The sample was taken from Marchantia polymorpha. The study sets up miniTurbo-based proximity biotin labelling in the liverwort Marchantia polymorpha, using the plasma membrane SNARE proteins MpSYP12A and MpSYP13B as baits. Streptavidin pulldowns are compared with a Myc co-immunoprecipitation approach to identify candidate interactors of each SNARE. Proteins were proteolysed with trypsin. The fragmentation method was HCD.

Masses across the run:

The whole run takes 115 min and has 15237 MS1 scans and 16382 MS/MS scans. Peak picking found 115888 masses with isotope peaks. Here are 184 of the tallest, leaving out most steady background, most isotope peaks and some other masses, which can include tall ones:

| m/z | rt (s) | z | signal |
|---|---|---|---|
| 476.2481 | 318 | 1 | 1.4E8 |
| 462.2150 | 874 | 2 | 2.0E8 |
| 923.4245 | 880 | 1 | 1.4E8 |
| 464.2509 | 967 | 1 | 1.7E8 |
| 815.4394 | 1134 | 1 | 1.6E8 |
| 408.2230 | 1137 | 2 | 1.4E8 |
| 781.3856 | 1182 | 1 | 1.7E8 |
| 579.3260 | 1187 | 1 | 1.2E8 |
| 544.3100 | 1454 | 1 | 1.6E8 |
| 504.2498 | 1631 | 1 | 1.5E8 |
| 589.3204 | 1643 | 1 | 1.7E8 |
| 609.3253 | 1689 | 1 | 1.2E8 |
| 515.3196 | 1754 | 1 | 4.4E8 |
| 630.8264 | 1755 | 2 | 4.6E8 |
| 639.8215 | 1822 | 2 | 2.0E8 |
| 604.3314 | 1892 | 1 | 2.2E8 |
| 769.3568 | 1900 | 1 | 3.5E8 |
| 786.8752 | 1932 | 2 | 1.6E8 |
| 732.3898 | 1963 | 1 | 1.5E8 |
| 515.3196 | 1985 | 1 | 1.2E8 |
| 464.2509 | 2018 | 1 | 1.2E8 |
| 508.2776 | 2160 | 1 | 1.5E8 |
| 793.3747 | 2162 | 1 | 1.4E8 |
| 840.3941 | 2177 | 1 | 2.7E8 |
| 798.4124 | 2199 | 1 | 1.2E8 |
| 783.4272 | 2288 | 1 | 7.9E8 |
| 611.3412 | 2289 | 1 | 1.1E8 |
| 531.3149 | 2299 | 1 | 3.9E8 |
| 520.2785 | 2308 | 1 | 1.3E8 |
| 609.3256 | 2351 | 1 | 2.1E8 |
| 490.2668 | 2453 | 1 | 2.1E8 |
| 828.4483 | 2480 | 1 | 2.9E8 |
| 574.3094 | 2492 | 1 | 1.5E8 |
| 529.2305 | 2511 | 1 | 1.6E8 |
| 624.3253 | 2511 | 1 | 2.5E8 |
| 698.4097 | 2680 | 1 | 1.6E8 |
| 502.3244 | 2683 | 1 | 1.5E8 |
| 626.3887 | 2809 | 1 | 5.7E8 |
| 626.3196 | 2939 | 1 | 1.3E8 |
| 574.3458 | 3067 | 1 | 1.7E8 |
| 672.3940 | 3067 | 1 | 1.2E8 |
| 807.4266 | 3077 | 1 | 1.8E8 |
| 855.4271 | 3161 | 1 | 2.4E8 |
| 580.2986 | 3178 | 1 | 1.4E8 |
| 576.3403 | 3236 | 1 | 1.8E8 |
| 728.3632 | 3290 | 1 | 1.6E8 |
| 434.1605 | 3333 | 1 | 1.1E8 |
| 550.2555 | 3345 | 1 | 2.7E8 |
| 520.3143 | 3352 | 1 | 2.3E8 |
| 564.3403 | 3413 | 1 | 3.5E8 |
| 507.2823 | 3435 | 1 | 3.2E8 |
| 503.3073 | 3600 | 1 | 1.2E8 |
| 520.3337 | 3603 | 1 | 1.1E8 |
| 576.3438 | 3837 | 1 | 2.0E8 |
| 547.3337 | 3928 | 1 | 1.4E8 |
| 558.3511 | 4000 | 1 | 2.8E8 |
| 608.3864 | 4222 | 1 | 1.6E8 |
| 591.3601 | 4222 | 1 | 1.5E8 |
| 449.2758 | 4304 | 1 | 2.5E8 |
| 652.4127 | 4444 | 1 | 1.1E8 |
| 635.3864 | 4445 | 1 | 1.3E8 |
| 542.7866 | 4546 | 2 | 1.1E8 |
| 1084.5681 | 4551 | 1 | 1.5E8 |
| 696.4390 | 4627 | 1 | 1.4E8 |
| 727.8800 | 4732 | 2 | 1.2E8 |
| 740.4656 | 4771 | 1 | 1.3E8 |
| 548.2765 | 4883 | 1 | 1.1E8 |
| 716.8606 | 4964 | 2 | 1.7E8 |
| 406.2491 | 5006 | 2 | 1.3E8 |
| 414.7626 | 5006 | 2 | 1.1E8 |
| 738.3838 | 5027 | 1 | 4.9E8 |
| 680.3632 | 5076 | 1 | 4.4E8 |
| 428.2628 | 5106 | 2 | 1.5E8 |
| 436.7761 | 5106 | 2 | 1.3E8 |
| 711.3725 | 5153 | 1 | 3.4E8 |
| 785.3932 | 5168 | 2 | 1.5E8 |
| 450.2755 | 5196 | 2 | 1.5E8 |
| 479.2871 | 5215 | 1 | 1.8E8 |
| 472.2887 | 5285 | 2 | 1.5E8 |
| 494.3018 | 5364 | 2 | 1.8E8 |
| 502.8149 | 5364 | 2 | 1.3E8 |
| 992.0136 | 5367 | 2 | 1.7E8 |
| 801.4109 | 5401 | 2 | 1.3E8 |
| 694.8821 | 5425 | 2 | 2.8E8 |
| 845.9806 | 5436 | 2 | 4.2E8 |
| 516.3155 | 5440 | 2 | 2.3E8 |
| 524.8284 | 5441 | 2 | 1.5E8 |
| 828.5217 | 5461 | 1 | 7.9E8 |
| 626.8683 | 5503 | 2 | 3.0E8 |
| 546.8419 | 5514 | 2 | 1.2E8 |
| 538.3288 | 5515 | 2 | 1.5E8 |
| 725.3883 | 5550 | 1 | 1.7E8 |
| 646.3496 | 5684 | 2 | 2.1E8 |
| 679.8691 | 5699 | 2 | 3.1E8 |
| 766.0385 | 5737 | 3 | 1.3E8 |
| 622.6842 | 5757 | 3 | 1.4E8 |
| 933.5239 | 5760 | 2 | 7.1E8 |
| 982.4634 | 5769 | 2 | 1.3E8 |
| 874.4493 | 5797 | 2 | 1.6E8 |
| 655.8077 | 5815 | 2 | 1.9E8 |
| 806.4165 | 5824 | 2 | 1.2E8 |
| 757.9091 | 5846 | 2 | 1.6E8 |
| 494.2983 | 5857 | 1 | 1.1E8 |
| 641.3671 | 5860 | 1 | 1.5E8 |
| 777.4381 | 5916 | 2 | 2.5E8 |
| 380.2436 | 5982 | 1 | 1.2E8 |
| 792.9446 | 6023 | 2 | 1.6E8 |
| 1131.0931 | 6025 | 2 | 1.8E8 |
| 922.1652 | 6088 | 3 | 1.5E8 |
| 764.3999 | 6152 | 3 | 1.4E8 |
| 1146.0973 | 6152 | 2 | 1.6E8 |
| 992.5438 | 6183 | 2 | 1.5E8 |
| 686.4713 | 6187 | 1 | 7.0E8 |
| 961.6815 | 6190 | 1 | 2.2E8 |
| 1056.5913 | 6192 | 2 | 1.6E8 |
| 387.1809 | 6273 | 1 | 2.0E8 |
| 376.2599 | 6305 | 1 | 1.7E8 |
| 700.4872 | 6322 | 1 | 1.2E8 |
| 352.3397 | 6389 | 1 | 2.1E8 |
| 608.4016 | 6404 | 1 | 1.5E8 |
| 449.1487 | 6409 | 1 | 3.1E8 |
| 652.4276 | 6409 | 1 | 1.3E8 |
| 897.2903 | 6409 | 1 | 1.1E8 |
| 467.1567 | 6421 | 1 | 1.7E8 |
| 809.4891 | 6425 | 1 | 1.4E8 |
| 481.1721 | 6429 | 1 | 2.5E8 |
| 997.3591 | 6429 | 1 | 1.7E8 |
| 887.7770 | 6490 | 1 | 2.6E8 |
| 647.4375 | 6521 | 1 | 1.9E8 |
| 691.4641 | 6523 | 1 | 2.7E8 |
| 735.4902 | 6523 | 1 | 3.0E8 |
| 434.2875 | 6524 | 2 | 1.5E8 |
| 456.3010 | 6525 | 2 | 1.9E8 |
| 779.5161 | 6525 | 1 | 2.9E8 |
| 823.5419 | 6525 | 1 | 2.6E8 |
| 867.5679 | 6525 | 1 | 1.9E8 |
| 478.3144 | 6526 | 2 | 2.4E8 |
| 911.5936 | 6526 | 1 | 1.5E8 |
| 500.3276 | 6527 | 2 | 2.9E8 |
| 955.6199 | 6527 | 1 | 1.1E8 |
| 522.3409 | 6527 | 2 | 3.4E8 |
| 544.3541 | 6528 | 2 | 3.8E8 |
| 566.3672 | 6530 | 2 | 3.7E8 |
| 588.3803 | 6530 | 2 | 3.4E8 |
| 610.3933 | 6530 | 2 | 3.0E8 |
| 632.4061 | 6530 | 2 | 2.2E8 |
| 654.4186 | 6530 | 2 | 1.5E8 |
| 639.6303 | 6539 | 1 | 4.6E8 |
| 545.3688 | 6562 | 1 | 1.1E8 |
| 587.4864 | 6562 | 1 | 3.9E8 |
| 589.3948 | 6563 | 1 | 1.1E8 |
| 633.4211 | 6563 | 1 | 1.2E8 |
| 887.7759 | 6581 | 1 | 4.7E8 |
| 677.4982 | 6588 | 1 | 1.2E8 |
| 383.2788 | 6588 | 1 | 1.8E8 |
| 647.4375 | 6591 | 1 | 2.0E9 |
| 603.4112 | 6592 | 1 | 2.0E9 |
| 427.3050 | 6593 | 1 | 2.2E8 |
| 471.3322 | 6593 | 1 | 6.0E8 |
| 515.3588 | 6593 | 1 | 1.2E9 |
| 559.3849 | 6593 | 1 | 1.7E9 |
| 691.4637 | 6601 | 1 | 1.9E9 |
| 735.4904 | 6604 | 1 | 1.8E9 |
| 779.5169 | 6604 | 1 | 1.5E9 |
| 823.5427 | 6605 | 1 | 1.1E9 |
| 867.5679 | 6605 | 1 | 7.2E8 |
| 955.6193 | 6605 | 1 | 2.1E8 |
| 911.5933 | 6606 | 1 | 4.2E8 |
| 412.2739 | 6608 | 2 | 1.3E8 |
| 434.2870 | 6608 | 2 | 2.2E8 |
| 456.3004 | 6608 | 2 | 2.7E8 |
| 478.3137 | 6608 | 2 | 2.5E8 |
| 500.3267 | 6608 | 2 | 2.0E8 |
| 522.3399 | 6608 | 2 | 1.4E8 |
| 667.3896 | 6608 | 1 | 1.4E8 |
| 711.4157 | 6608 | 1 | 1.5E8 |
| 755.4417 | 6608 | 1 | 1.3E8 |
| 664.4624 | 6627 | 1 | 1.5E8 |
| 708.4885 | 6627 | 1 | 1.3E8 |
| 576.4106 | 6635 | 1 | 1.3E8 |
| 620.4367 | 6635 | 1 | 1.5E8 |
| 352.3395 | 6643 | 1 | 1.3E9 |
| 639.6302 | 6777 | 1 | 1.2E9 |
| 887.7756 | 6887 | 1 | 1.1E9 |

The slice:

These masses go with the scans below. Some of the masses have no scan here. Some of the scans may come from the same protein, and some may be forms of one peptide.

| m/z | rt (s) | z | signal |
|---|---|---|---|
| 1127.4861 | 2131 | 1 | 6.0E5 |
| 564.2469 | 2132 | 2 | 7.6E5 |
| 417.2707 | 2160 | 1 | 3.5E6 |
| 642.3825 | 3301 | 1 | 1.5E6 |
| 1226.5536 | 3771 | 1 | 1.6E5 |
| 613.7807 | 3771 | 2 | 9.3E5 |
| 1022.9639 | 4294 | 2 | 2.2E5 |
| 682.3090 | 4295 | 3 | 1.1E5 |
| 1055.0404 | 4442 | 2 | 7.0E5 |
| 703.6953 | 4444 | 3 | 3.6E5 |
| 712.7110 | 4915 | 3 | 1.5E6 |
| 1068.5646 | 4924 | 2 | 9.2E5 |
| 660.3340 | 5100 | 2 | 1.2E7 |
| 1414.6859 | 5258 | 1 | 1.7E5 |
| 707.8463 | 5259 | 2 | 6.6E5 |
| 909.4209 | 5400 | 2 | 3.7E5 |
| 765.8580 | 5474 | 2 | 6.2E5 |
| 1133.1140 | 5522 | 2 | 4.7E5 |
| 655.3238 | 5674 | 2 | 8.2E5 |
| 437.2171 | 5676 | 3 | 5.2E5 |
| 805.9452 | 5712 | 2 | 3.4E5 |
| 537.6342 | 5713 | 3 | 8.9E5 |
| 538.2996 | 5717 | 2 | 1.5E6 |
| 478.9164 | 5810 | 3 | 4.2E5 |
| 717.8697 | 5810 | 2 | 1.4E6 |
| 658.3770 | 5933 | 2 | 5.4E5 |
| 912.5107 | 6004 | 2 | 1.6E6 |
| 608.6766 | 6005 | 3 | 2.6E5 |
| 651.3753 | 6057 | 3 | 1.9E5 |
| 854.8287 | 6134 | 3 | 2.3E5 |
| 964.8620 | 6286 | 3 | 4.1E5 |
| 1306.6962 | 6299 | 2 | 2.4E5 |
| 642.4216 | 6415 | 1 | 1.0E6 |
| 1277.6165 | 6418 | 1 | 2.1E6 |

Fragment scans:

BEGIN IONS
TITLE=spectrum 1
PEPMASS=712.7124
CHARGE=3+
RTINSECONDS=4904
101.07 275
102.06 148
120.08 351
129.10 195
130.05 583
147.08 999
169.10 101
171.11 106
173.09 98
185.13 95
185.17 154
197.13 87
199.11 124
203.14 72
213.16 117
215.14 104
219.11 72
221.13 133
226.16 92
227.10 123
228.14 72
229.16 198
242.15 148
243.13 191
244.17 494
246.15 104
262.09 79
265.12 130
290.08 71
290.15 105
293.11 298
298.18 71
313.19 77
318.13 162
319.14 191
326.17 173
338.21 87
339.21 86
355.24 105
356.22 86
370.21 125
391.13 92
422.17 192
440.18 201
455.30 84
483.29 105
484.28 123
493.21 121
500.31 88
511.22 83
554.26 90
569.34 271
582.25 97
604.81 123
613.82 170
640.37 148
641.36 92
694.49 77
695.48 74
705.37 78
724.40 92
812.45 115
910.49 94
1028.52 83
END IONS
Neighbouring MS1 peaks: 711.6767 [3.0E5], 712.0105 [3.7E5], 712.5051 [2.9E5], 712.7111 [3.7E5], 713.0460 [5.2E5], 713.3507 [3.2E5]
Peak annotations:
y2 +PK	244.17
y5 +PEV	569.34
y6 +A	640.37
y8 +TA	812.45
y10 +SE	1028.52
y12 2+ +PT	613.82
b2 +LA	185.13
b3 +Q	313.19
b4 +G	370.21
b5 +I	483.29
b7 +SA	641.36
b10 +TPA	910.49
y1-H2O	129.10
y2-H2O	226.16
y12-H2O 2+	604.81
b8-H2O	724.40
a5	455.30
int TSE	318.13
int PEV	326.17
immonium Q	101.07
immonium E	102.06
Hits:
1) LAQGISATPAPTSETAAPEVPK (0.99)
From: Ribosomal protein L19 (AXG93_1062s1260, A0A176W4P0)

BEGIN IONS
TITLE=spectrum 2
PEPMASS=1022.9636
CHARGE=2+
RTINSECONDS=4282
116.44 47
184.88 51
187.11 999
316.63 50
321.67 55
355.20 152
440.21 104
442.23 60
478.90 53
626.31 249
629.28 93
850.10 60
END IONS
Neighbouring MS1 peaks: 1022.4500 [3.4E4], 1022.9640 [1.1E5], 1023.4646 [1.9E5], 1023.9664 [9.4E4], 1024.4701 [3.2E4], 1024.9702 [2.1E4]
Peak annotations:
y2 +PA	187.11
y4 +PA	355.20
y5 +S	442.23
y7 +PS	626.31
b6	629.28
int PSSPA	440.21
Hits:
1) AADLEEAETSVDSTPSSPAPA (0.90)
From: RRM domain-containing protein (AXG93_3102s1600, A0A176W9H5)

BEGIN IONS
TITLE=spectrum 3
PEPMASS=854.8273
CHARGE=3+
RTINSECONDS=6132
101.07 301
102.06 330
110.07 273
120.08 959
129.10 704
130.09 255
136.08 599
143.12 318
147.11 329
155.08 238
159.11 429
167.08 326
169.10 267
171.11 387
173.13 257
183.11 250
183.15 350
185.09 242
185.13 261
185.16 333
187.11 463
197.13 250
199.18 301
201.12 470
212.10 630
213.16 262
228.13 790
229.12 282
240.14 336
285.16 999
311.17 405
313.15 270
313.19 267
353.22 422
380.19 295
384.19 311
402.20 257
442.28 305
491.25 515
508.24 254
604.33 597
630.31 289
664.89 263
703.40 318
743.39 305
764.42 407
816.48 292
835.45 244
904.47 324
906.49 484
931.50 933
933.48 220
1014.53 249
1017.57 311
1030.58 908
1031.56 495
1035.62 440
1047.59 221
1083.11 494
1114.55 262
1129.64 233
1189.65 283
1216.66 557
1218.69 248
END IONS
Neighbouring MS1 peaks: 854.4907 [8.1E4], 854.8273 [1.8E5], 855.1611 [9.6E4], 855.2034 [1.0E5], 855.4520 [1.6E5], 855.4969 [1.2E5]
Peak annotations:
y1 +K	147.11
y4 +NTE	491.25
y5 +I	604.33
y6 +V	703.40
y7 +L	816.48
y8 +D	931.50
y9 +V	1030.58
y10 +V	1129.64
y11 +S	1216.66
y14 2+ +PN[Deamidated]V	764.42
y19 2+	1047.59
y20 2+ +A	1083.11
b2 +LN	228.13
b3 +G	285.16
b10	1035.62
y1-H2O	129.10
y1-NH3	130.09
y17-NH3 2+	904.47
b13-H2O 2+	664.89
immonium E	102.06
Hits:
1) LNGIALRVPTPN[Deamidated]VSVVDLVINTEK (0.85)
From: Glyceraldehyde-3-phosphate dehydrogenase (AXG93_812s1060, A0A176VZ06)

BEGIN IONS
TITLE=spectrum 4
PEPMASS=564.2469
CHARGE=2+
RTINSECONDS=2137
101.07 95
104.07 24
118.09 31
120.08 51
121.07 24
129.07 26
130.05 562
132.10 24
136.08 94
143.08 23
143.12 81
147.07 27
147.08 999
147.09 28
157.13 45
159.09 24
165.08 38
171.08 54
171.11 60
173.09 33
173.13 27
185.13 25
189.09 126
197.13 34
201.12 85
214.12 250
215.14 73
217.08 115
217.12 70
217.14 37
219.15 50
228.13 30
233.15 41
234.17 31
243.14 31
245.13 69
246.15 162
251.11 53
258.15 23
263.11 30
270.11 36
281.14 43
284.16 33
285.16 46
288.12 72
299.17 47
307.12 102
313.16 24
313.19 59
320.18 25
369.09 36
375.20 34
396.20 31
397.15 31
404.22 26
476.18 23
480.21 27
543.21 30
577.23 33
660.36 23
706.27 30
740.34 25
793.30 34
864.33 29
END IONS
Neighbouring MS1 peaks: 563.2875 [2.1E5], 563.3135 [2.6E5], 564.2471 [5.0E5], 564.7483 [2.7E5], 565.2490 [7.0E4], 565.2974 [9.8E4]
Peak annotations:
y1 +Q	147.08
y2 +V	246.15
y4 +SA	404.22
b2 +TD	217.08
b3 +A	288.12
y1-H2O	129.07
y1-NH3	130.05
y2-H2O	228.13
y3-H2O	299.17
b3-H2O	270.11
b6-H2O	543.21
b7-H2O	706.27
b8-H2O	793.30
a2	189.09
int AV-CO	143.12
int AV	171.11
int AT	173.09
int SAV	258.15
immonium Q	101.07
immonium Y	136.08
Hits:
1) TDATDGYSAVQ (0.99)
From: Large ribosomal subunit protein uL3c (AXG93_4491s1200, A0A176WQE3)

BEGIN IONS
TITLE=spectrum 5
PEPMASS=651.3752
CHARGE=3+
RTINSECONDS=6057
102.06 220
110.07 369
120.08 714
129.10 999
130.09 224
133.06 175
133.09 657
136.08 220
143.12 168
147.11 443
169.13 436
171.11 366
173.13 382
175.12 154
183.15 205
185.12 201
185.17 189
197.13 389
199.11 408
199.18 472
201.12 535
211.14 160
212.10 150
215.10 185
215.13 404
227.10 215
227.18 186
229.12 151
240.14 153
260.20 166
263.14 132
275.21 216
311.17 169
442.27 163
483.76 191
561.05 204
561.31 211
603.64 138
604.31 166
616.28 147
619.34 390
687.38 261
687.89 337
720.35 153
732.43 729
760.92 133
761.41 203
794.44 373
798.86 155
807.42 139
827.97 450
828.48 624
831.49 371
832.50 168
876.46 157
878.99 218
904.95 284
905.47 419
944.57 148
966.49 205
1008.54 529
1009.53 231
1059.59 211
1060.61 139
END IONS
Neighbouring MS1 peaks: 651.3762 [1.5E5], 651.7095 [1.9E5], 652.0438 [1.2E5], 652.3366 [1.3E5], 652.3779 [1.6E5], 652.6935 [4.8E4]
Peak annotations:
y1 +K	147.11
y2 +K	275.21
y5 +NTE	619.34
y6 +I	732.43
y7 +V	831.49
y8 +L	944.57
y9 +D	1059.59
y15 2+	827.97
b2 +VP	197.13
b8	794.44
b10 +VD	1008.54
y1-H2O	129.10
y1-NH3	130.09
a2	169.13
int PNV	311.17
immonium E	102.06
y15 2+ M+1	828.48
Hits:
1) VPTPNVSVVDLVINTEKK (0.99)
From: Glyceraldehyde-3-phosphate dehydrogenase (AXG93_812s1060, A0A176VZ06)

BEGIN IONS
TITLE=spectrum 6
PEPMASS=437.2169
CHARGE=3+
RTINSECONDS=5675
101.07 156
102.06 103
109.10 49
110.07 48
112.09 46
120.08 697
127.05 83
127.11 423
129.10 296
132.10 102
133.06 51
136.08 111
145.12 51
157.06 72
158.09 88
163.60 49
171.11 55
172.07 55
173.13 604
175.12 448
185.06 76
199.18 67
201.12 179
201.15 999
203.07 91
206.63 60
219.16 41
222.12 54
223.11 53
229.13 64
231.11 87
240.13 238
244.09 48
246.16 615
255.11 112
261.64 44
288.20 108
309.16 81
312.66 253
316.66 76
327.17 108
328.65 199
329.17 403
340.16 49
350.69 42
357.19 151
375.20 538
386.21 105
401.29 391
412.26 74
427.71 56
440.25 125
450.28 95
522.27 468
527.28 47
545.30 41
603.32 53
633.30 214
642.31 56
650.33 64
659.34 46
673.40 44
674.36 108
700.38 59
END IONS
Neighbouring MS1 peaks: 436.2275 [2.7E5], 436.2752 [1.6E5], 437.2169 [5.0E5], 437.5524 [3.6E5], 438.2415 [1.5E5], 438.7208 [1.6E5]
Peak annotations:
y1 +R	175.12
y2 +A	246.16
y3 +E	375.20
y4 +F	522.27
y4 2+	261.64
y5 +Q	650.33
y1-NH3	158.09
y2-NH3	229.13
y3-H2O	357.19
y5-NH3	633.30
y5-H2O 2+	316.66
b2-H2O	240.13
b3-H2O	327.17
b4-H2O	440.25
b5-H2O	527.28
b6-H2O	642.31
a1	102.06
immonium Q	101.07
immonium R-NH3	112.09
immonium F	120.08
Hits:
1) EKSLSDQFEAR (0.99)
From: Ribosomal protein L19 (AXG93_1062s1260, A0A176W4P0)

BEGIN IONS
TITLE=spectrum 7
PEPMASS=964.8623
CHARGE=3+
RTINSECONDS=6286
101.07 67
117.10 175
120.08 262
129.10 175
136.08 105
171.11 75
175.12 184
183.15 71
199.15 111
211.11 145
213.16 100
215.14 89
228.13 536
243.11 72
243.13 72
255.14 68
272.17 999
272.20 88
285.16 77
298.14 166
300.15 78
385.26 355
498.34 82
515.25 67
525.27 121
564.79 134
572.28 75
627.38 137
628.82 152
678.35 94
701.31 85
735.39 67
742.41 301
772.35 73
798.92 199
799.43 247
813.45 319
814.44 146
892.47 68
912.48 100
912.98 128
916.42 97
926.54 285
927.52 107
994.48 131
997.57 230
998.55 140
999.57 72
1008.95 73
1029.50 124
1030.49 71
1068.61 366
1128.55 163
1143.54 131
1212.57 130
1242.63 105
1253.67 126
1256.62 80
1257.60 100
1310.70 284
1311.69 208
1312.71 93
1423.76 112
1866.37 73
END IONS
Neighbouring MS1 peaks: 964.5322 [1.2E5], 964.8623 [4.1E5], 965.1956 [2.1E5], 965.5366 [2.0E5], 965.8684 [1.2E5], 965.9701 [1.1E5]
Peak annotations:
y1 +R	175.12
y2 +P	272.17
y3 +L	385.26
y4 +L	498.34
y5 +E	627.38
y6 +D	742.41
y7 +A	813.45
y8 +L	926.54
y9 +A	997.57
y10 +A	1068.61
y12 +NA	1253.67
y13 +G	1310.70
b2 +VQ	228.13
b5 +PAE	525.27
b10	1143.54
b11 +L	1256.62
y2-NH3	255.14
b2-NH3	211.11
int LG	171.11
int LV	213.16
int EL-CO	215.14
int GNA	243.11
int EL	243.13
int LGN	285.16
int PAE	298.14
int LAD	300.15
immonium Q	101.07
immonium F	120.08
Hits:
1) VQPAESFQQQLVILGNAAALADELLPR isolated at M+1 (0.99)
From: Exocyst component Exo84 C-terminal domain-containing protein (AXG93_2997s1250, A0A176VRM7)

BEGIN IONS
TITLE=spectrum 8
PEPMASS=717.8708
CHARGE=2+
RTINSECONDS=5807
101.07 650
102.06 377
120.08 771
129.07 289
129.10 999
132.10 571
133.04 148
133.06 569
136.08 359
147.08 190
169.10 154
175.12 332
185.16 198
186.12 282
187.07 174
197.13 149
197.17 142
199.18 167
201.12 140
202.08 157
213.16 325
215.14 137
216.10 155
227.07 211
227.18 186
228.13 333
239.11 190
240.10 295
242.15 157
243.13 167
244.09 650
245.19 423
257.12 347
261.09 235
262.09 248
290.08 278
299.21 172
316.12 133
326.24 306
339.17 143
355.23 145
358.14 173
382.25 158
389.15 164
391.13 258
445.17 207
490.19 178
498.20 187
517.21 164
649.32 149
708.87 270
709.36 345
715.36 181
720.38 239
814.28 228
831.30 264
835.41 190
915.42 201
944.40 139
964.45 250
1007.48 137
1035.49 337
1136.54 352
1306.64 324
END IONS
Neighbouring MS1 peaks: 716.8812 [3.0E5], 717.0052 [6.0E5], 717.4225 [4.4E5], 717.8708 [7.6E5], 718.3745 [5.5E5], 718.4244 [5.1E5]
Peak annotations:
y1 +R	175.12
y6	720.38
y7 +D	835.41
y8 +E	964.45
y9 +A	1035.49
y10 +T	1136.54
y12 +GL	1306.64
b2 +KG	186.12
b3 +L	299.21
b7	715.36
b2-NH3	169.10
b4-H2O	382.25
prec-H2O 2+	708.87
prec-NH3 2+	709.36
int AED	316.12
immonium E	102.06
immonium F	120.08
Hits:
1) KGLTAEDVNNAFR (0.99)
From: Glyceraldehyde-3-phosphate dehydrogenase (AXG93_812s1060, A0A176VZ06)

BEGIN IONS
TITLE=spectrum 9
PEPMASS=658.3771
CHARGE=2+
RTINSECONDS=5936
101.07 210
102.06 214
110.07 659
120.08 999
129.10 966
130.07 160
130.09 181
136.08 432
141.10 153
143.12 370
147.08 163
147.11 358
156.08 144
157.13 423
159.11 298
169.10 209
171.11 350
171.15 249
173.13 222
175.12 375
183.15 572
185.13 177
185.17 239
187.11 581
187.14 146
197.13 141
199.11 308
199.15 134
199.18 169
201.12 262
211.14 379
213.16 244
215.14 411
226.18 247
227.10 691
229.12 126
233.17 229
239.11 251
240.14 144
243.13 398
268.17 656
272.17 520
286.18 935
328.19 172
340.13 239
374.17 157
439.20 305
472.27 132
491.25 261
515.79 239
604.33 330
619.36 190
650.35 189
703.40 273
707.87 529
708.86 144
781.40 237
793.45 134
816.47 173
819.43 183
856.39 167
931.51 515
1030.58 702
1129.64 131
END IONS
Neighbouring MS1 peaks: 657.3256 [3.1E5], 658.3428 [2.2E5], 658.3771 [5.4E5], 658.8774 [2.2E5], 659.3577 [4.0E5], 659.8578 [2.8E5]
Relative to scan 3, this peptide measures about 1246.72 Da lighter. Shared peaks include scan 3's y1, y4, y5, y6, y8, y9 and y10.
Peak annotations:
y1 +K	147.11
y4 +NTE	491.25
y5 +I	604.33
y6 +V	703.40
y8 +DL	931.51
y9 +V	1030.58
y9 2+	515.79
y10 +V	1129.64
b2 +VS	187.11
b3 +V	286.18
y1-H2O	129.10
y1-NH3	130.09
b2-H2O	169.10
b3-H2O	268.17
a2	159.11
int VDL	328.19
immonium E	102.06
Hits:
1) VSVVDLVINTEK (0.99)
From: Glyceraldehyde-3-phosphate dehydrogenase (AXG93_812s1060, A0A176VZ06)

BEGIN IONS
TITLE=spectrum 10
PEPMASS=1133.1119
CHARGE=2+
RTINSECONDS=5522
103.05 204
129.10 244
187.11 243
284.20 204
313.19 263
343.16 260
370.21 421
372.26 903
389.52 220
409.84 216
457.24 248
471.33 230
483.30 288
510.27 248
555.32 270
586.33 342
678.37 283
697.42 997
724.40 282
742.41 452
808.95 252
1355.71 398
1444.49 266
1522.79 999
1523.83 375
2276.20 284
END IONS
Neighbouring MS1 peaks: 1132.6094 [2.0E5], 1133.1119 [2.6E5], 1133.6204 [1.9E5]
Peak annotations:
y3 +PKK	372.26
y4 +V	471.33
y6 +PE	697.42
y15	1522.79
b3 +LAQ	313.19
b4 +G	370.21
b5 +I	483.30
b8 +SAT	742.41
y1-H2O	129.10
b8-H2O	724.40
Hits:
1) LAQGISATPAPTSETAAPEVPKK isolated at M+1 (0.90)
From: Ribosomal protein L19 (AXG93_1062s1260, A0A176W4P0)

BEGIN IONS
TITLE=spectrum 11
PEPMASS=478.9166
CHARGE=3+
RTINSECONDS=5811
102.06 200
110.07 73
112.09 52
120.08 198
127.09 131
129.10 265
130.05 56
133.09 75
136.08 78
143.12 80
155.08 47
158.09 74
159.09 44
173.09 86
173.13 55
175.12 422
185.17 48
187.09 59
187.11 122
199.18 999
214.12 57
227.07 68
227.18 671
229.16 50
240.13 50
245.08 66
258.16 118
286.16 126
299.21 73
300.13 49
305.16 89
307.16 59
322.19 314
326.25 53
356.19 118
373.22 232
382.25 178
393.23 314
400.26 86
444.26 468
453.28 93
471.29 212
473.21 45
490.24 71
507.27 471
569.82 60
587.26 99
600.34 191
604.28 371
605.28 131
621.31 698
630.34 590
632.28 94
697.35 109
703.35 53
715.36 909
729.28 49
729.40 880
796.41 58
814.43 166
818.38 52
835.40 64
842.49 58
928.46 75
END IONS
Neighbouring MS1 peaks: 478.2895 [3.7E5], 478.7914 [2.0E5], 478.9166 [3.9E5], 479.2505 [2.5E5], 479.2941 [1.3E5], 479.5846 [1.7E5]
The same neutral mass as scan 8, at another charge and at about the same time. Recurring here: that scan's b3, b7, y1 and y7.
Peak annotations:
y1 +R	175.12
y2 +F	322.19
y3 +A	393.23
y4 +N	507.27
y5 +N	621.31
y7 +DV	835.40
b3 +KGL	299.21
b4 +T	400.26
b5 +A	471.29
b6 +E	600.34
b7 +D	715.36
b8 +V	814.43
b9 +N	928.46
y1-NH3	158.09
y2-NH3	305.16
y4-NH3	490.24
y5-NH3	604.28
y6-NH3	703.35
y7-NH3	818.38
b4-H2O	382.25
b5-H2O	453.28
b7-H2O	697.35
int TA-H2O	155.08
int TA	173.09
int VN	214.12
int ED-H2O	227.07
int ED	245.08
int NNA	300.13
immonium E	102.06
immonium R-NH3	112.09
immonium F	120.08
Hits:
1) KGLTAEDVNNAFR (0.99)
From: Glyceraldehyde-3-phosphate dehydrogenase (AXG93_812s1060, A0A176VZ06)

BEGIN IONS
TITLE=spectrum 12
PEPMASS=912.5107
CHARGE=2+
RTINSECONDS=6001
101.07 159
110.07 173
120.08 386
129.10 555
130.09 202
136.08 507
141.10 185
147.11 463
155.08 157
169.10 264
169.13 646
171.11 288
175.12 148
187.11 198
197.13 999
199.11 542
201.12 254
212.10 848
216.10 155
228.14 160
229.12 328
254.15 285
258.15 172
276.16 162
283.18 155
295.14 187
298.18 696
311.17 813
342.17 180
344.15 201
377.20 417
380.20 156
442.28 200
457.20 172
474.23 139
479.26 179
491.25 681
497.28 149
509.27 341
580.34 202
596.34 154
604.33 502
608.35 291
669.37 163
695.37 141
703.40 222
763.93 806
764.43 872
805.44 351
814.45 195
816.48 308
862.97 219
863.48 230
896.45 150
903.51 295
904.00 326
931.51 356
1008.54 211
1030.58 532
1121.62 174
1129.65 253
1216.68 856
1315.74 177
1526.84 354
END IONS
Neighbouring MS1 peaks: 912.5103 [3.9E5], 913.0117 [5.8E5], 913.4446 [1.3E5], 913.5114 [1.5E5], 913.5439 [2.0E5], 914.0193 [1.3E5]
Relative to scan 5, this peptide measures about 128.10 Da lighter. Shared peaks include that scan's b2, b10 and y1. Shifted by that mass: scan 5's y5 to 491.25 (y4 here), y6 to 604.33 (y5 here), y7 to 703.40 (y6 here), y8 to 816.48 (y7 here), y9 to 931.51 (y8 here).
Peak annotations:
y1 +K	147.11
y2 +E	276.16
y3 +T	377.20
y4 +N	491.25
y5 +I	604.33
y6 +V	703.40
y7 +L	816.48
y8 +D	931.51
y9 +V	1030.58
y10 +V	1129.65
y11 +S	1216.68
y12 +V	1315.74
y14 +PN	1526.84
y14 2+	763.93
y15 2+ +T	814.45
y16 2+ +P	862.97
b2 +VP	197.13
b3 +T	298.18
b5 +PN	509.27
b6 +V	608.35
b7 +S	695.37
b10 +VVD	1008.54
b11 +L	1121.62
y1-H2O	129.10
y1-NH3	130.09
y2-H2O	258.15
y4-NH3	474.23
y15-H2O 2+	805.44
a2	169.13
prec-H2O 2+	903.51
prec-NH3 2+	904.00
int VS-H2O	169.10
int PT-CO	171.11
int VS	187.11
int PT	199.11
int DL-CO	201.12
int PN	212.10
int NT	216.10
int IN	228.14
int DL	229.12
int PNV	311.17
int PNVSVV	596.34
y14 2+ M+1	764.43
Hits:
1) VPTPNVSVVDLVINTEK (0.99)
From: Glyceraldehyde-3-phosphate dehydrogenase (AXG93_812s1060, A0A176VZ06)

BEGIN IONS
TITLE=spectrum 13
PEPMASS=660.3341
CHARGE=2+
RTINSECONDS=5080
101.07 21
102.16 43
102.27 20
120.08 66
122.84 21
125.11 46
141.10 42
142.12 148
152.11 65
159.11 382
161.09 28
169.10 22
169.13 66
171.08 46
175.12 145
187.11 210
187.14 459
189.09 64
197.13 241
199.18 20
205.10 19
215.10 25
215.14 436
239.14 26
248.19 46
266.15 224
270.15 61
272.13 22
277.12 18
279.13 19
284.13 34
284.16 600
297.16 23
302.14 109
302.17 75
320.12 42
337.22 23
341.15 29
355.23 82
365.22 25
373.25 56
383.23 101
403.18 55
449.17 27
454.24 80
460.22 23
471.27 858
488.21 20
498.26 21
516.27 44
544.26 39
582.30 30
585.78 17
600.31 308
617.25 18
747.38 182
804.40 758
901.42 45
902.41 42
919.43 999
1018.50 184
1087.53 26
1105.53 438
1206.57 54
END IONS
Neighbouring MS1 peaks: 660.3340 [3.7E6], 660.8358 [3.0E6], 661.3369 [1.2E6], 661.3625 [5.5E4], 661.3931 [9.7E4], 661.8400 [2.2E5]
Peak annotations:
y1 +R	175.12
y4 +PAQ	471.27
y5 +E	600.31
y6 +F	747.38
y7 +G	804.40
y8 +D	919.43
y8 2+	460.22
y9 +V	1018.50
y10 +S	1105.53
y11 +T	1206.57
b2 +LT	215.14
b3 +S	302.17
b5 +VD	516.27
y4-NH3	454.24
y5-H2O	582.30
y8-H2O	901.42
y10-H2O	1087.53
y10-H2O 2+	544.26
b2-H2O	197.13
b3-H2O	284.16
b4-H2O	383.23
b5-H2O	498.26
a2	187.14
int PA-CO	141.10
int SV-CO	159.11
int TS-CO	161.09
int PA	169.10
int TS-H2O	171.08
int SV	187.11
int TS	189.09
int GF	205.10
int VD	215.10
int VDG	272.13
int FE	277.12
int PAQ	297.16
int SVD	302.14
int DGF	320.12
int TSVD	403.18
int DGFE	449.17
immonium Q	101.07
immonium F	120.08
Hits:
1) LTSVDGFEPAQR (0.99)
From: Large ribosomal subunit protein uL3c (AXG93_4491s1200, A0A176WQE3)

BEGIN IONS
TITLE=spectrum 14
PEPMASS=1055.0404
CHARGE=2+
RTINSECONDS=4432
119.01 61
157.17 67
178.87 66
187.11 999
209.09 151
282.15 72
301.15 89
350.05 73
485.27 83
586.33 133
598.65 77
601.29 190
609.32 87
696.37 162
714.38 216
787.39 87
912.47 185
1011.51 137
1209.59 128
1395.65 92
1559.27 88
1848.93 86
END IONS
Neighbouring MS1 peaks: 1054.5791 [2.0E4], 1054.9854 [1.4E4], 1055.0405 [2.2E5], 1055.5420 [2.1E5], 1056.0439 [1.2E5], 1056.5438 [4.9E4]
Peak annotations:
y2 +PA	187.11
y8	787.39
b6	586.33
b7 +Q	714.38
b10 +PEA	1011.51
b7-H2O	696.37
int ATQ	301.15
int PTTTAE	601.29
Hits:
1) TLATQAQPEAPLTPTTTAEPA (0.90)
From: VOC domain-containing protein (AXG93_2953s1010, A0A176WMS5)

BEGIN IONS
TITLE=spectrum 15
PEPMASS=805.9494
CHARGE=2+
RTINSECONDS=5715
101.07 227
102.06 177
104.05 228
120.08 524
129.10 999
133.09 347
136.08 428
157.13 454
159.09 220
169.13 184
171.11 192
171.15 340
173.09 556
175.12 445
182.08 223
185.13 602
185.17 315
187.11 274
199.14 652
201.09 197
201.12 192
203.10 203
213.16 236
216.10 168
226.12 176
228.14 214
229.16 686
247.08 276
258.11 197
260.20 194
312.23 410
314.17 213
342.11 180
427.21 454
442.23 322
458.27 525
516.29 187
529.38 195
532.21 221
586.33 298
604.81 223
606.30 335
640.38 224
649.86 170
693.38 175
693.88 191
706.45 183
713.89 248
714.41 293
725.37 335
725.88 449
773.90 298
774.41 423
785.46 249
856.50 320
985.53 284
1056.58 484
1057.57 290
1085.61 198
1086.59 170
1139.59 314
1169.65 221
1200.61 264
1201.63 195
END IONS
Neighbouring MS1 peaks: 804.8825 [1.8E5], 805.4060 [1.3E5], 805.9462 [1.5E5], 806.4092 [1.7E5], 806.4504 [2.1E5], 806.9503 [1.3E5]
Peak annotations:
y1 +R	175.12
y4 +PSV	458.27
y5 +Q	586.33
y7 +AK	785.46
y8 +A	856.50
y9 +E	985.53
y10 +A	1056.58
y11 +L	1169.65
y13 2+ +EQ	713.89
b2 +LA	185.13
b3 +E	314.17
b4 +Q	442.23
a2	157.13
immonium Q	101.07
immonium E	102.06
Hits:
1) LAEQLAEAAKQPSVR (0.99)
From: Exocyst component Exo84 C-terminal domain-containing protein (AXG93_2997s1250, A0A176VRM7)

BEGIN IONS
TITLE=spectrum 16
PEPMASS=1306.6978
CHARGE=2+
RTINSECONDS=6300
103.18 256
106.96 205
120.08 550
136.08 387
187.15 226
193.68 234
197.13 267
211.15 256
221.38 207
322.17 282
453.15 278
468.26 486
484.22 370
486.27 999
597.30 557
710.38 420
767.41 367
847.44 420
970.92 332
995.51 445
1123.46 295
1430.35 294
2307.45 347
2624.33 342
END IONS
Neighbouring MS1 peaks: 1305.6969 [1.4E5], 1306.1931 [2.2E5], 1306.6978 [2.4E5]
Peak annotations:
y6	486.27
y9 +FVD	847.44
b2 +LP	211.15
b4 +WA	468.26
b5 +E	597.30
b6 +L	710.38
b7 +G	767.41
b9 +ID	995.51
int PWAE	484.22
immonium F	120.08
Hits:
1) LPWAELGIDIVIEGTGVFVDGPGAGK isolated at M+2 (0.90)
From: Glyceraldehyde-3-phosphate dehydrogenase (AXG93_812s1060, A0A176VZ06)

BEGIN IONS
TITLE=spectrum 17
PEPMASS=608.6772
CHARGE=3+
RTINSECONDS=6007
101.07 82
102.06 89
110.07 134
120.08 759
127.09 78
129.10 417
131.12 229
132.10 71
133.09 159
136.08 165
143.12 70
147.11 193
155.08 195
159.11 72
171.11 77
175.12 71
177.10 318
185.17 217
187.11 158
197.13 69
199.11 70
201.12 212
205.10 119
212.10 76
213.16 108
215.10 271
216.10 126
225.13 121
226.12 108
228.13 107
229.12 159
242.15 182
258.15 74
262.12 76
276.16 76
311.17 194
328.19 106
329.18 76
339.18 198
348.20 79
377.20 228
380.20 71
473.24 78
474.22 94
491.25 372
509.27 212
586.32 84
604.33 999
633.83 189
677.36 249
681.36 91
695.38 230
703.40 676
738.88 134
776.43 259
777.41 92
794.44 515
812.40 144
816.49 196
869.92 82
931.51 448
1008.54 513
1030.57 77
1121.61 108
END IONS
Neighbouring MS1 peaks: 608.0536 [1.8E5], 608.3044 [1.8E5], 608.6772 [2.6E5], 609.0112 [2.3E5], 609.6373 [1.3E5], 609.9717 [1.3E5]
The same neutral mass as scan 12, at another charge and at about the same time. Shared peaks include that scan's y2, y3, y4, y5, y6, y7, y8 and y9.
Peak annotations:
y1 +K	147.11
y2 +E	276.16
y3 +T	377.20
y4 +N	491.25
y5 +I	604.33
y6 +V	703.40
y7 +L	816.49
y8 +D	931.51
y9 +V	1030.57
b2 +VP	197.13
b5 +TPN	509.27
b7 +VS	695.38
b8 +V	794.44
b10 +VD	1008.54
b11 +L	1121.61
y1-H2O	129.10
y2-H2O	258.15
y4-H2O	473.24
y4-NH3	474.22
y5-H2O	586.32
b7-H2O	677.36
b8-H2O	776.43
b8-NH3	777.41
int VS-CO	159.11
int PT-CO	171.11
int LV-CO	185.17
int VS	187.11
int PT	199.11
int DL-CO	201.12
int PN	212.10
int LV	213.16
int VD	215.10
int NT	216.10
int IN	228.13
int DL	229.12
int PNV	311.17
int VDL	328.19
int INT	329.18
immonium E	102.06
Hits:
1) VPTPNVSVVDLVINTEK (0.99)
From: Glyceraldehyde-3-phosphate dehydrogenase (AXG93_812s1060, A0A176VZ06)

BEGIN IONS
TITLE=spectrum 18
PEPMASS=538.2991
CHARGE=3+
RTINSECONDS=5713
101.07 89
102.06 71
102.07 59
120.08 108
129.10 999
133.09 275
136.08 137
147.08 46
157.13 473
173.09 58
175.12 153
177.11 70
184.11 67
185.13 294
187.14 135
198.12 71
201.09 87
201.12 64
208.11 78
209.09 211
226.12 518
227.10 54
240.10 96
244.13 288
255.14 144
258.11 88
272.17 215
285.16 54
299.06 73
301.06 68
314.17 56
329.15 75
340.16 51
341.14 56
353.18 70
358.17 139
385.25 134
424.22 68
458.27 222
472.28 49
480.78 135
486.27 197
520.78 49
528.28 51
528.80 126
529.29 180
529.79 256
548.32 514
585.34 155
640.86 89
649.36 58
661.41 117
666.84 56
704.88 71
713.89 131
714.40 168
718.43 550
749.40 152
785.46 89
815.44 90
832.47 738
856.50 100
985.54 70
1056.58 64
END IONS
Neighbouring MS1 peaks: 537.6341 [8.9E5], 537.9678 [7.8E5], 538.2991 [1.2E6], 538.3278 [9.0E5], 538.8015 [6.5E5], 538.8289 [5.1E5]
Peak annotations:
y1 +R	175.12
y4 +PSV	458.27
y7 +AKQ	785.46
y8 +A	856.50
y9 +E	985.54
y10 +A	1056.58
y10 2+	528.80
y11 2+ +L	585.34
y12 2+ +Q	649.36
y13 2+ +E	713.89
y14 2+ +A	749.40
b2 +LA	185.13
b3 +E	314.17
y5-NH3 2+	285.16
y12-NH3 2+	640.86
y13-H2O 2+	704.88
b4-H2O	424.22
a2	157.13
int AEQ	329.15
immonium Q	101.07
immonium E	102.06
y10 2+ M+1	529.29
Hits:
1) LAEQLAEAAKQPSVR isolated at M+2 (0.90)
From: Exocyst component Exo84 C-terminal domain-containing protein (AXG93_2997s1250, A0A176VRM7)

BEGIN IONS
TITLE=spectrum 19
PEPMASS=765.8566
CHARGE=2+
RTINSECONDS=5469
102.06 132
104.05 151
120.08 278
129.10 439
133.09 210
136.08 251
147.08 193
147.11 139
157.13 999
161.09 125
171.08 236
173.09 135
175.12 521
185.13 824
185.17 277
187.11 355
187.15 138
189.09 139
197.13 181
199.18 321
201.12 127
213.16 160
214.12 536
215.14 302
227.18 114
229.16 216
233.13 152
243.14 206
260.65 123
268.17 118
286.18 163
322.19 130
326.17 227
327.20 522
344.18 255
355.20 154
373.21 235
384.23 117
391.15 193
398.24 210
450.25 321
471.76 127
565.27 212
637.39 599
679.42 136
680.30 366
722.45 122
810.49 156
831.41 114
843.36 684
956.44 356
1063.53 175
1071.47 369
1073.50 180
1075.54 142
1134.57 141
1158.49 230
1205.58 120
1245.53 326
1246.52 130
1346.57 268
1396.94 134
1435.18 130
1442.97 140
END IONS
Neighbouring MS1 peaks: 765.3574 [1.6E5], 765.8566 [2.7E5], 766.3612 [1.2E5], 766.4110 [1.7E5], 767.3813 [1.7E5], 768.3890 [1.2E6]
Peak annotations:
y1 +R	175.12
y2 +F	322.19
y3 +Q	450.25
y4 +D	565.27
y5 +D	680.30
y6 +Y	843.36
y7 +L	956.44
y8 +D	1071.47
y9 +S	1158.49
y10 +S	1245.53
y11 +T	1346.57
b2 +AI	185.13
b3 +T	286.18
b4 +S	373.21
b3-H2O	268.17
b4-H2O	355.20
a2	157.13
int TS-CO	161.09
int TS-H2O	171.08
int IT-CO	187.15
int TS	189.09
int IT-H2O	197.13
int IT	215.14
immonium F	120.08
immonium Y	136.08
Hits:
1) AITSSDLYDDQFR (0.99)
From: Transaldolase (AXG93_593s1220, A0A176WR13)

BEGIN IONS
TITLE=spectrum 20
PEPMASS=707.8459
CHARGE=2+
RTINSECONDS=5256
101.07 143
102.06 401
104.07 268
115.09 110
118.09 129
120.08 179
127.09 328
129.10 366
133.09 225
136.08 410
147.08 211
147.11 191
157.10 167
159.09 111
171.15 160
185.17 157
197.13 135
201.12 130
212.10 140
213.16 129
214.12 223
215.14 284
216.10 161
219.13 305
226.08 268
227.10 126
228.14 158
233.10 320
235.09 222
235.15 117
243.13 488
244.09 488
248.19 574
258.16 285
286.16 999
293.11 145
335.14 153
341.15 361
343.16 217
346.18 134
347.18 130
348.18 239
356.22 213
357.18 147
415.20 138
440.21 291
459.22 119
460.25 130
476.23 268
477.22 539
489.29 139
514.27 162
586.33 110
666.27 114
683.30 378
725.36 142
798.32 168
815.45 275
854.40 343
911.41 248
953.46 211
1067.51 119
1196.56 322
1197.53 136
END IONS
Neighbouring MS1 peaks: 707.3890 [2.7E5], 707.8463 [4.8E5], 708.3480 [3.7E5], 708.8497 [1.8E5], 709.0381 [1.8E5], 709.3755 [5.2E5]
Peak annotations:
y2 +IS	219.13
y3 +E	348.18
b2 +VW	286.16
b4 +LD	514.27
b6 +PN	725.36
b7 +E	854.40
b8 +V	953.46
b9 +N	1067.51
b10 +E	1196.56
y2-H2O	201.12
a2	258.16
int PNE	341.15
int NEV	343.16
int NEI	357.18
int WLD	415.20
int LDPN	440.21
int PNEVNE	683.30
immonium E	102.06
immonium W	159.09
Hits:
1) VWLDPNEVNEIS (0.99)
From: Ribosomal protein L19 (AXG93_1062s1260, A0A176W4P0)

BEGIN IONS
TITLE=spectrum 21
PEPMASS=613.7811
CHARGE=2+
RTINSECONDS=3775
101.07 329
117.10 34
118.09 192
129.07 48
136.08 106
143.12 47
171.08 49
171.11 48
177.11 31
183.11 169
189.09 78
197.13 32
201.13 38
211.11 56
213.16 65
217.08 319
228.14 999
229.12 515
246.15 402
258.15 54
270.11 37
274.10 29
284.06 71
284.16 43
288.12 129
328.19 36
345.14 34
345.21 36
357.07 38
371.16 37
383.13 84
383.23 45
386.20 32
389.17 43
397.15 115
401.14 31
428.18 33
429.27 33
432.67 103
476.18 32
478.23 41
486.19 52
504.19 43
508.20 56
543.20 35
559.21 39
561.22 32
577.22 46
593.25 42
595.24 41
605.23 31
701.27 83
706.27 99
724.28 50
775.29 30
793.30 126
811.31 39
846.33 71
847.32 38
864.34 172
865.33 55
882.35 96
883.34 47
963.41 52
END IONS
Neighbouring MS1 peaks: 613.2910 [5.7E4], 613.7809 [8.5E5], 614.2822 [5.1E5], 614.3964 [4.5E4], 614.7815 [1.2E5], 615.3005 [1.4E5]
Compared with scan 4, this peptide measures about 99.07 Da heavier. The peaks in common include scan 4's b2 and b3. Shifted by that mass: that scan's y1 to 246.15 (y2 here), y2 to 345.21 (y3 here).
Peak annotations:
y1 +V	118.09
y2 +Q	246.15
y3 +V	345.21
b2 +TD	217.08
b3 +A	288.12
b4 +T	389.17
b5 +D	504.19
b6 +G	561.22
b7 +Y	724.28
b8 +S	811.31
b9 +A	882.35
y2-H2O	228.14
y2-NH3	229.12
y3-NH3	328.19
b3-H2O	270.11
b4-H2O	371.16
b5-H2O	486.19
b6-H2O	543.20
b7-H2O	706.27
b8-H2O	793.30
b9-H2O	864.34
b10-H2O	963.41
a2	189.09
int AV-CO	143.12
int AV	171.11
int SAV	258.15
int TDG	274.10
int ATDG	345.14
int SAVQ	386.20
immonium Q	101.07
immonium Y	136.08
Hits:
1) TDATDGYSAVQV (0.99)
From: Large ribosomal subunit protein uL3c (AXG93_4491s1200, A0A176WQE3)

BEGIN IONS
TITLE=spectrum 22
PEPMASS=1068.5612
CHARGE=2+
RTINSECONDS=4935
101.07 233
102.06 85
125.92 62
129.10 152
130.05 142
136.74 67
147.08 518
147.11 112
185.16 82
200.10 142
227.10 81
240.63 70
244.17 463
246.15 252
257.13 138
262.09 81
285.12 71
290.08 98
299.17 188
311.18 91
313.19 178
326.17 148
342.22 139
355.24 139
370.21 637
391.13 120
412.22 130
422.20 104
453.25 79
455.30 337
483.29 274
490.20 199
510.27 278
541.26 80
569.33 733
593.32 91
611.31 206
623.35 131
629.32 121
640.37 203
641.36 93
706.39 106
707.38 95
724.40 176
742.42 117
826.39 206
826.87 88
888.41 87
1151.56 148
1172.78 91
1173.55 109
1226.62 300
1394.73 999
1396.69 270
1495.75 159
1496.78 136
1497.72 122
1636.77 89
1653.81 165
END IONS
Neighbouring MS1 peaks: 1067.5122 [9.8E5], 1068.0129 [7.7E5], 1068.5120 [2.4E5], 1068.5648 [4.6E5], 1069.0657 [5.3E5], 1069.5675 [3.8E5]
Same neutral mass as scan 1, in a different charge state. The peaks in common include that scan's b3, b4, b5, b7, y2, y5 and y6.
Peak annotations:
y1 +K	147.11
y2 +P	244.17
y5 +PEV	569.33
y6 +A	640.37
y12	1226.62
y14 +PA	1394.73
y15 +T	1495.75
y17 +SA	1653.81
b3 +LAQ	313.19
b4 +G	370.21
b5 +I	483.29
b7 +SA	641.36
b8 +T	742.42
b16	1496.78
y1-H2O	129.10
b7-H2O	623.35
b8-H2O	724.40
a4	342.22
a5	455.30
int AQ	200.10
int PE	227.10
int AQG	257.13
int QGI	299.17
int PEV	326.17
immonium Q	101.07
immonium E	102.06
Hits:
1) LAQGISATPAPTSETAAPEVPK (0.90)
From: Ribosomal protein L19 (AXG93_1062s1260, A0A176W4P0)

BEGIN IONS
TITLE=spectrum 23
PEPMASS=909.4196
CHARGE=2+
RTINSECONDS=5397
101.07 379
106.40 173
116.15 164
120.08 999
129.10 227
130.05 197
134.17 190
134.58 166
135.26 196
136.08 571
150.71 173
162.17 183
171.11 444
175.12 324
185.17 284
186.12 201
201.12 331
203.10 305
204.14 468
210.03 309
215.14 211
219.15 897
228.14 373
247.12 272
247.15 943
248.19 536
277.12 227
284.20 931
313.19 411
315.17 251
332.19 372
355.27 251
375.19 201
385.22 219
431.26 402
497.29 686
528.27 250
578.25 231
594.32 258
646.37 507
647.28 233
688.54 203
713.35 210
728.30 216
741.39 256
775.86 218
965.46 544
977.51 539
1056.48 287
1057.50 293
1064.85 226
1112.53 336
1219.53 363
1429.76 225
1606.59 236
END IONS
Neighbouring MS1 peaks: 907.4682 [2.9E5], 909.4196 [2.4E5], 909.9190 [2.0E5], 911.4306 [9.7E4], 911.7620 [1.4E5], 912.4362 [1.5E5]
Peak annotations:
y2 +GK	204.14
y3 +Q	332.19
y4 +V	431.26
y5 +Y	594.32
y9	965.46
y10 +F	1112.53
b2 +VF	247.15
b5 +ESD	578.25
y1-H2O	129.10
y2-H2O	186.12
y3-NH3	315.17
a2	219.15
immonium Q	101.07
immonium F	120.08
immonium Y	136.08
Hits:
1) VFESDQFDANAYVQGK (0.99)
From: Exocyst component Exo84 C-terminal domain-containing protein (AXG93_2997s1250, A0A176VRM7)

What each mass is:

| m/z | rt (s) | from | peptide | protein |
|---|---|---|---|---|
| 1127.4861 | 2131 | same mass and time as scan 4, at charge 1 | TDATDGYSAVQ | Large ribosomal subunit protein uL3c (A0A176WQE3) |
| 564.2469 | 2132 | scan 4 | TDATDGYSAVQ | Large ribosomal subunit protein uL3c (A0A176WQE3) |
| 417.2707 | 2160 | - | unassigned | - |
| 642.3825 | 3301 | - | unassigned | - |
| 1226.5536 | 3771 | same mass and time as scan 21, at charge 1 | TDATDGYSAVQV | Large ribosomal subunit protein uL3c (A0A176WQE3) |
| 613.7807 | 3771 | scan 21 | TDATDGYSAVQV | Large ribosomal subunit protein uL3c (A0A176WQE3) |
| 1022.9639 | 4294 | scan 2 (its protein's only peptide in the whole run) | AADLEEAETSVDSTPSSPAPA | RRM domain-containing protein (A0A176W9H5) (rests on one peptide) |
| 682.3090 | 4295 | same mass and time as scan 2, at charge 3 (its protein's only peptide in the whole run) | AADLEEAETSVDSTPSSPAPA | RRM domain-containing protein (A0A176W9H5) (rests on one peptide) |
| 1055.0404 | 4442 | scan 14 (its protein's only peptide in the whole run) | TLATQAQPEAPLTPTTTAEPA | VOC domain-containing protein (A0A176WMS5) (rests on one peptide) |
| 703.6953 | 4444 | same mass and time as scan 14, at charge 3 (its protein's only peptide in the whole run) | TLATQAQPEAPLTPTTTAEPA | VOC domain-containing protein (A0A176WMS5) (rests on one peptide) |
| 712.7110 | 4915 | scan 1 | LAQGISATPAPTSETAAPEVPK | Ribosomal protein L19 (A0A176W4P0) |
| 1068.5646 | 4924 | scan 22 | LAQGISATPAPTSETAAPEVPK | Ribosomal protein L19 (A0A176W4P0) |
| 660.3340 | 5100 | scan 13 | LTSVDGFEPAQR | Large ribosomal subunit protein uL3c (A0A176WQE3) |
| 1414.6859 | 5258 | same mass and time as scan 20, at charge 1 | VWLDPNEVNEIS | Ribosomal protein L19 (A0A176W4P0) |
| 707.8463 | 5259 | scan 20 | VWLDPNEVNEIS | Ribosomal protein L19 (A0A176W4P0) |
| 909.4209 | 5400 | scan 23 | VFESDQFDANAYVQGK | Exocyst component Exo84 C-terminal domain-containing protein (A0A176VRM7) |
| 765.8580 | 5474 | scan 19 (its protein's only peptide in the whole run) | AITSSDLYDDQFR | Transaldolase (A0A176WR13) (rests on one peptide) |
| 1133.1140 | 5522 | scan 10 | LAQGISATPAPTSETAAPEVPKK isolated at M+1 | Ribosomal protein L19 (A0A176W4P0) |
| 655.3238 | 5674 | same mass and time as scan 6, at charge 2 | EKSLSDQFEAR | Ribosomal protein L19 (A0A176W4P0) |
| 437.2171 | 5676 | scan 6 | EKSLSDQFEAR | Ribosomal protein L19 (A0A176W4P0) |
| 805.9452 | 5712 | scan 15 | LAEQLAEAAKQPSVR | Exocyst component Exo84 C-terminal domain-containing protein (A0A176VRM7) |
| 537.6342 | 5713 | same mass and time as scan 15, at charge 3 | LAEQLAEAAKQPSVR | Exocyst component Exo84 C-terminal domain-containing protein (A0A176VRM7) |
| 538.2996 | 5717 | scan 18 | LAEQLAEAAKQPSVR isolated at M+2 | Exocyst component Exo84 C-terminal domain-containing protein (A0A176VRM7) |
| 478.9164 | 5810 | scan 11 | KGLTAEDVNNAFR | Glyceraldehyde-3-phosphate dehydrogenase (A0A176VZ06) |
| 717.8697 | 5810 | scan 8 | KGLTAEDVNNAFR | Glyceraldehyde-3-phosphate dehydrogenase (A0A176VZ06) |
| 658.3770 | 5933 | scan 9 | VSVVDLVINTEK | Glyceraldehyde-3-phosphate dehydrogenase (A0A176VZ06) |
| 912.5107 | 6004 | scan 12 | VPTPNVSVVDLVINTEK | Glyceraldehyde-3-phosphate dehydrogenase (A0A176VZ06) |
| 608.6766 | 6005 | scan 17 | VPTPNVSVVDLVINTEK | Glyceraldehyde-3-phosphate dehydrogenase (A0A176VZ06) |
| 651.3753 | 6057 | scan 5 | VPTPNVSVVDLVINTEKK | Glyceraldehyde-3-phosphate dehydrogenase (A0A176VZ06) |
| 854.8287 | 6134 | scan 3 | LNGIALRVPTPN[Deamidated]VSVVDLVINTEK | Glyceraldehyde-3-phosphate dehydrogenase (A0A176VZ06) |
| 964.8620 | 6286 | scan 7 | VQPAESFQQQLVILGNAAALADELLPR isolated at M+1 | Exocyst component Exo84 C-terminal domain-containing protein (A0A176VRM7) |
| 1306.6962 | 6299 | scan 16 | LPWAELGIDIVIEGTGVFVDGPGAGK isolated at M+2 | Glyceraldehyde-3-phosphate dehydrogenase (A0A176VZ06) |
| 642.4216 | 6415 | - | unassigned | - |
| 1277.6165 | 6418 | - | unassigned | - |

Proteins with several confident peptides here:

- Scans 1, 6, 10, 20 and 22: 4 peptides of Ribosomal protein L19 (AXG93_1062s1260, A0A176W4P0). These scans cover residues 22-33, 152-162 and 181-203 of its 206 residues.
- Scans 3, 5, 8, 9, 11, 12, 16 and 17: 6 peptides of Glyceraldehyde-3-phosphate dehydrogenase (AXG93_812s1060, A0A176VZ06). These scans cover residues 175-200 and 320-356 of its 457 residues.
- Scans 4, 13 and 21: 3 peptides of Large ribosomal subunit protein uL3c (AXG93_4491s1200, A0A176WQE3). These scans cover residues 185-196 and 230-241 of its 361 residues.
- Scans 7, 15, 18 and 23: 3 peptides of Exocyst component Exo84 C-terminal domain-containing protein (AXG93_2997s1250, A0A176VRM7). These scans cover residues 35-50, 213-227 and 496-522 of its 784 residues.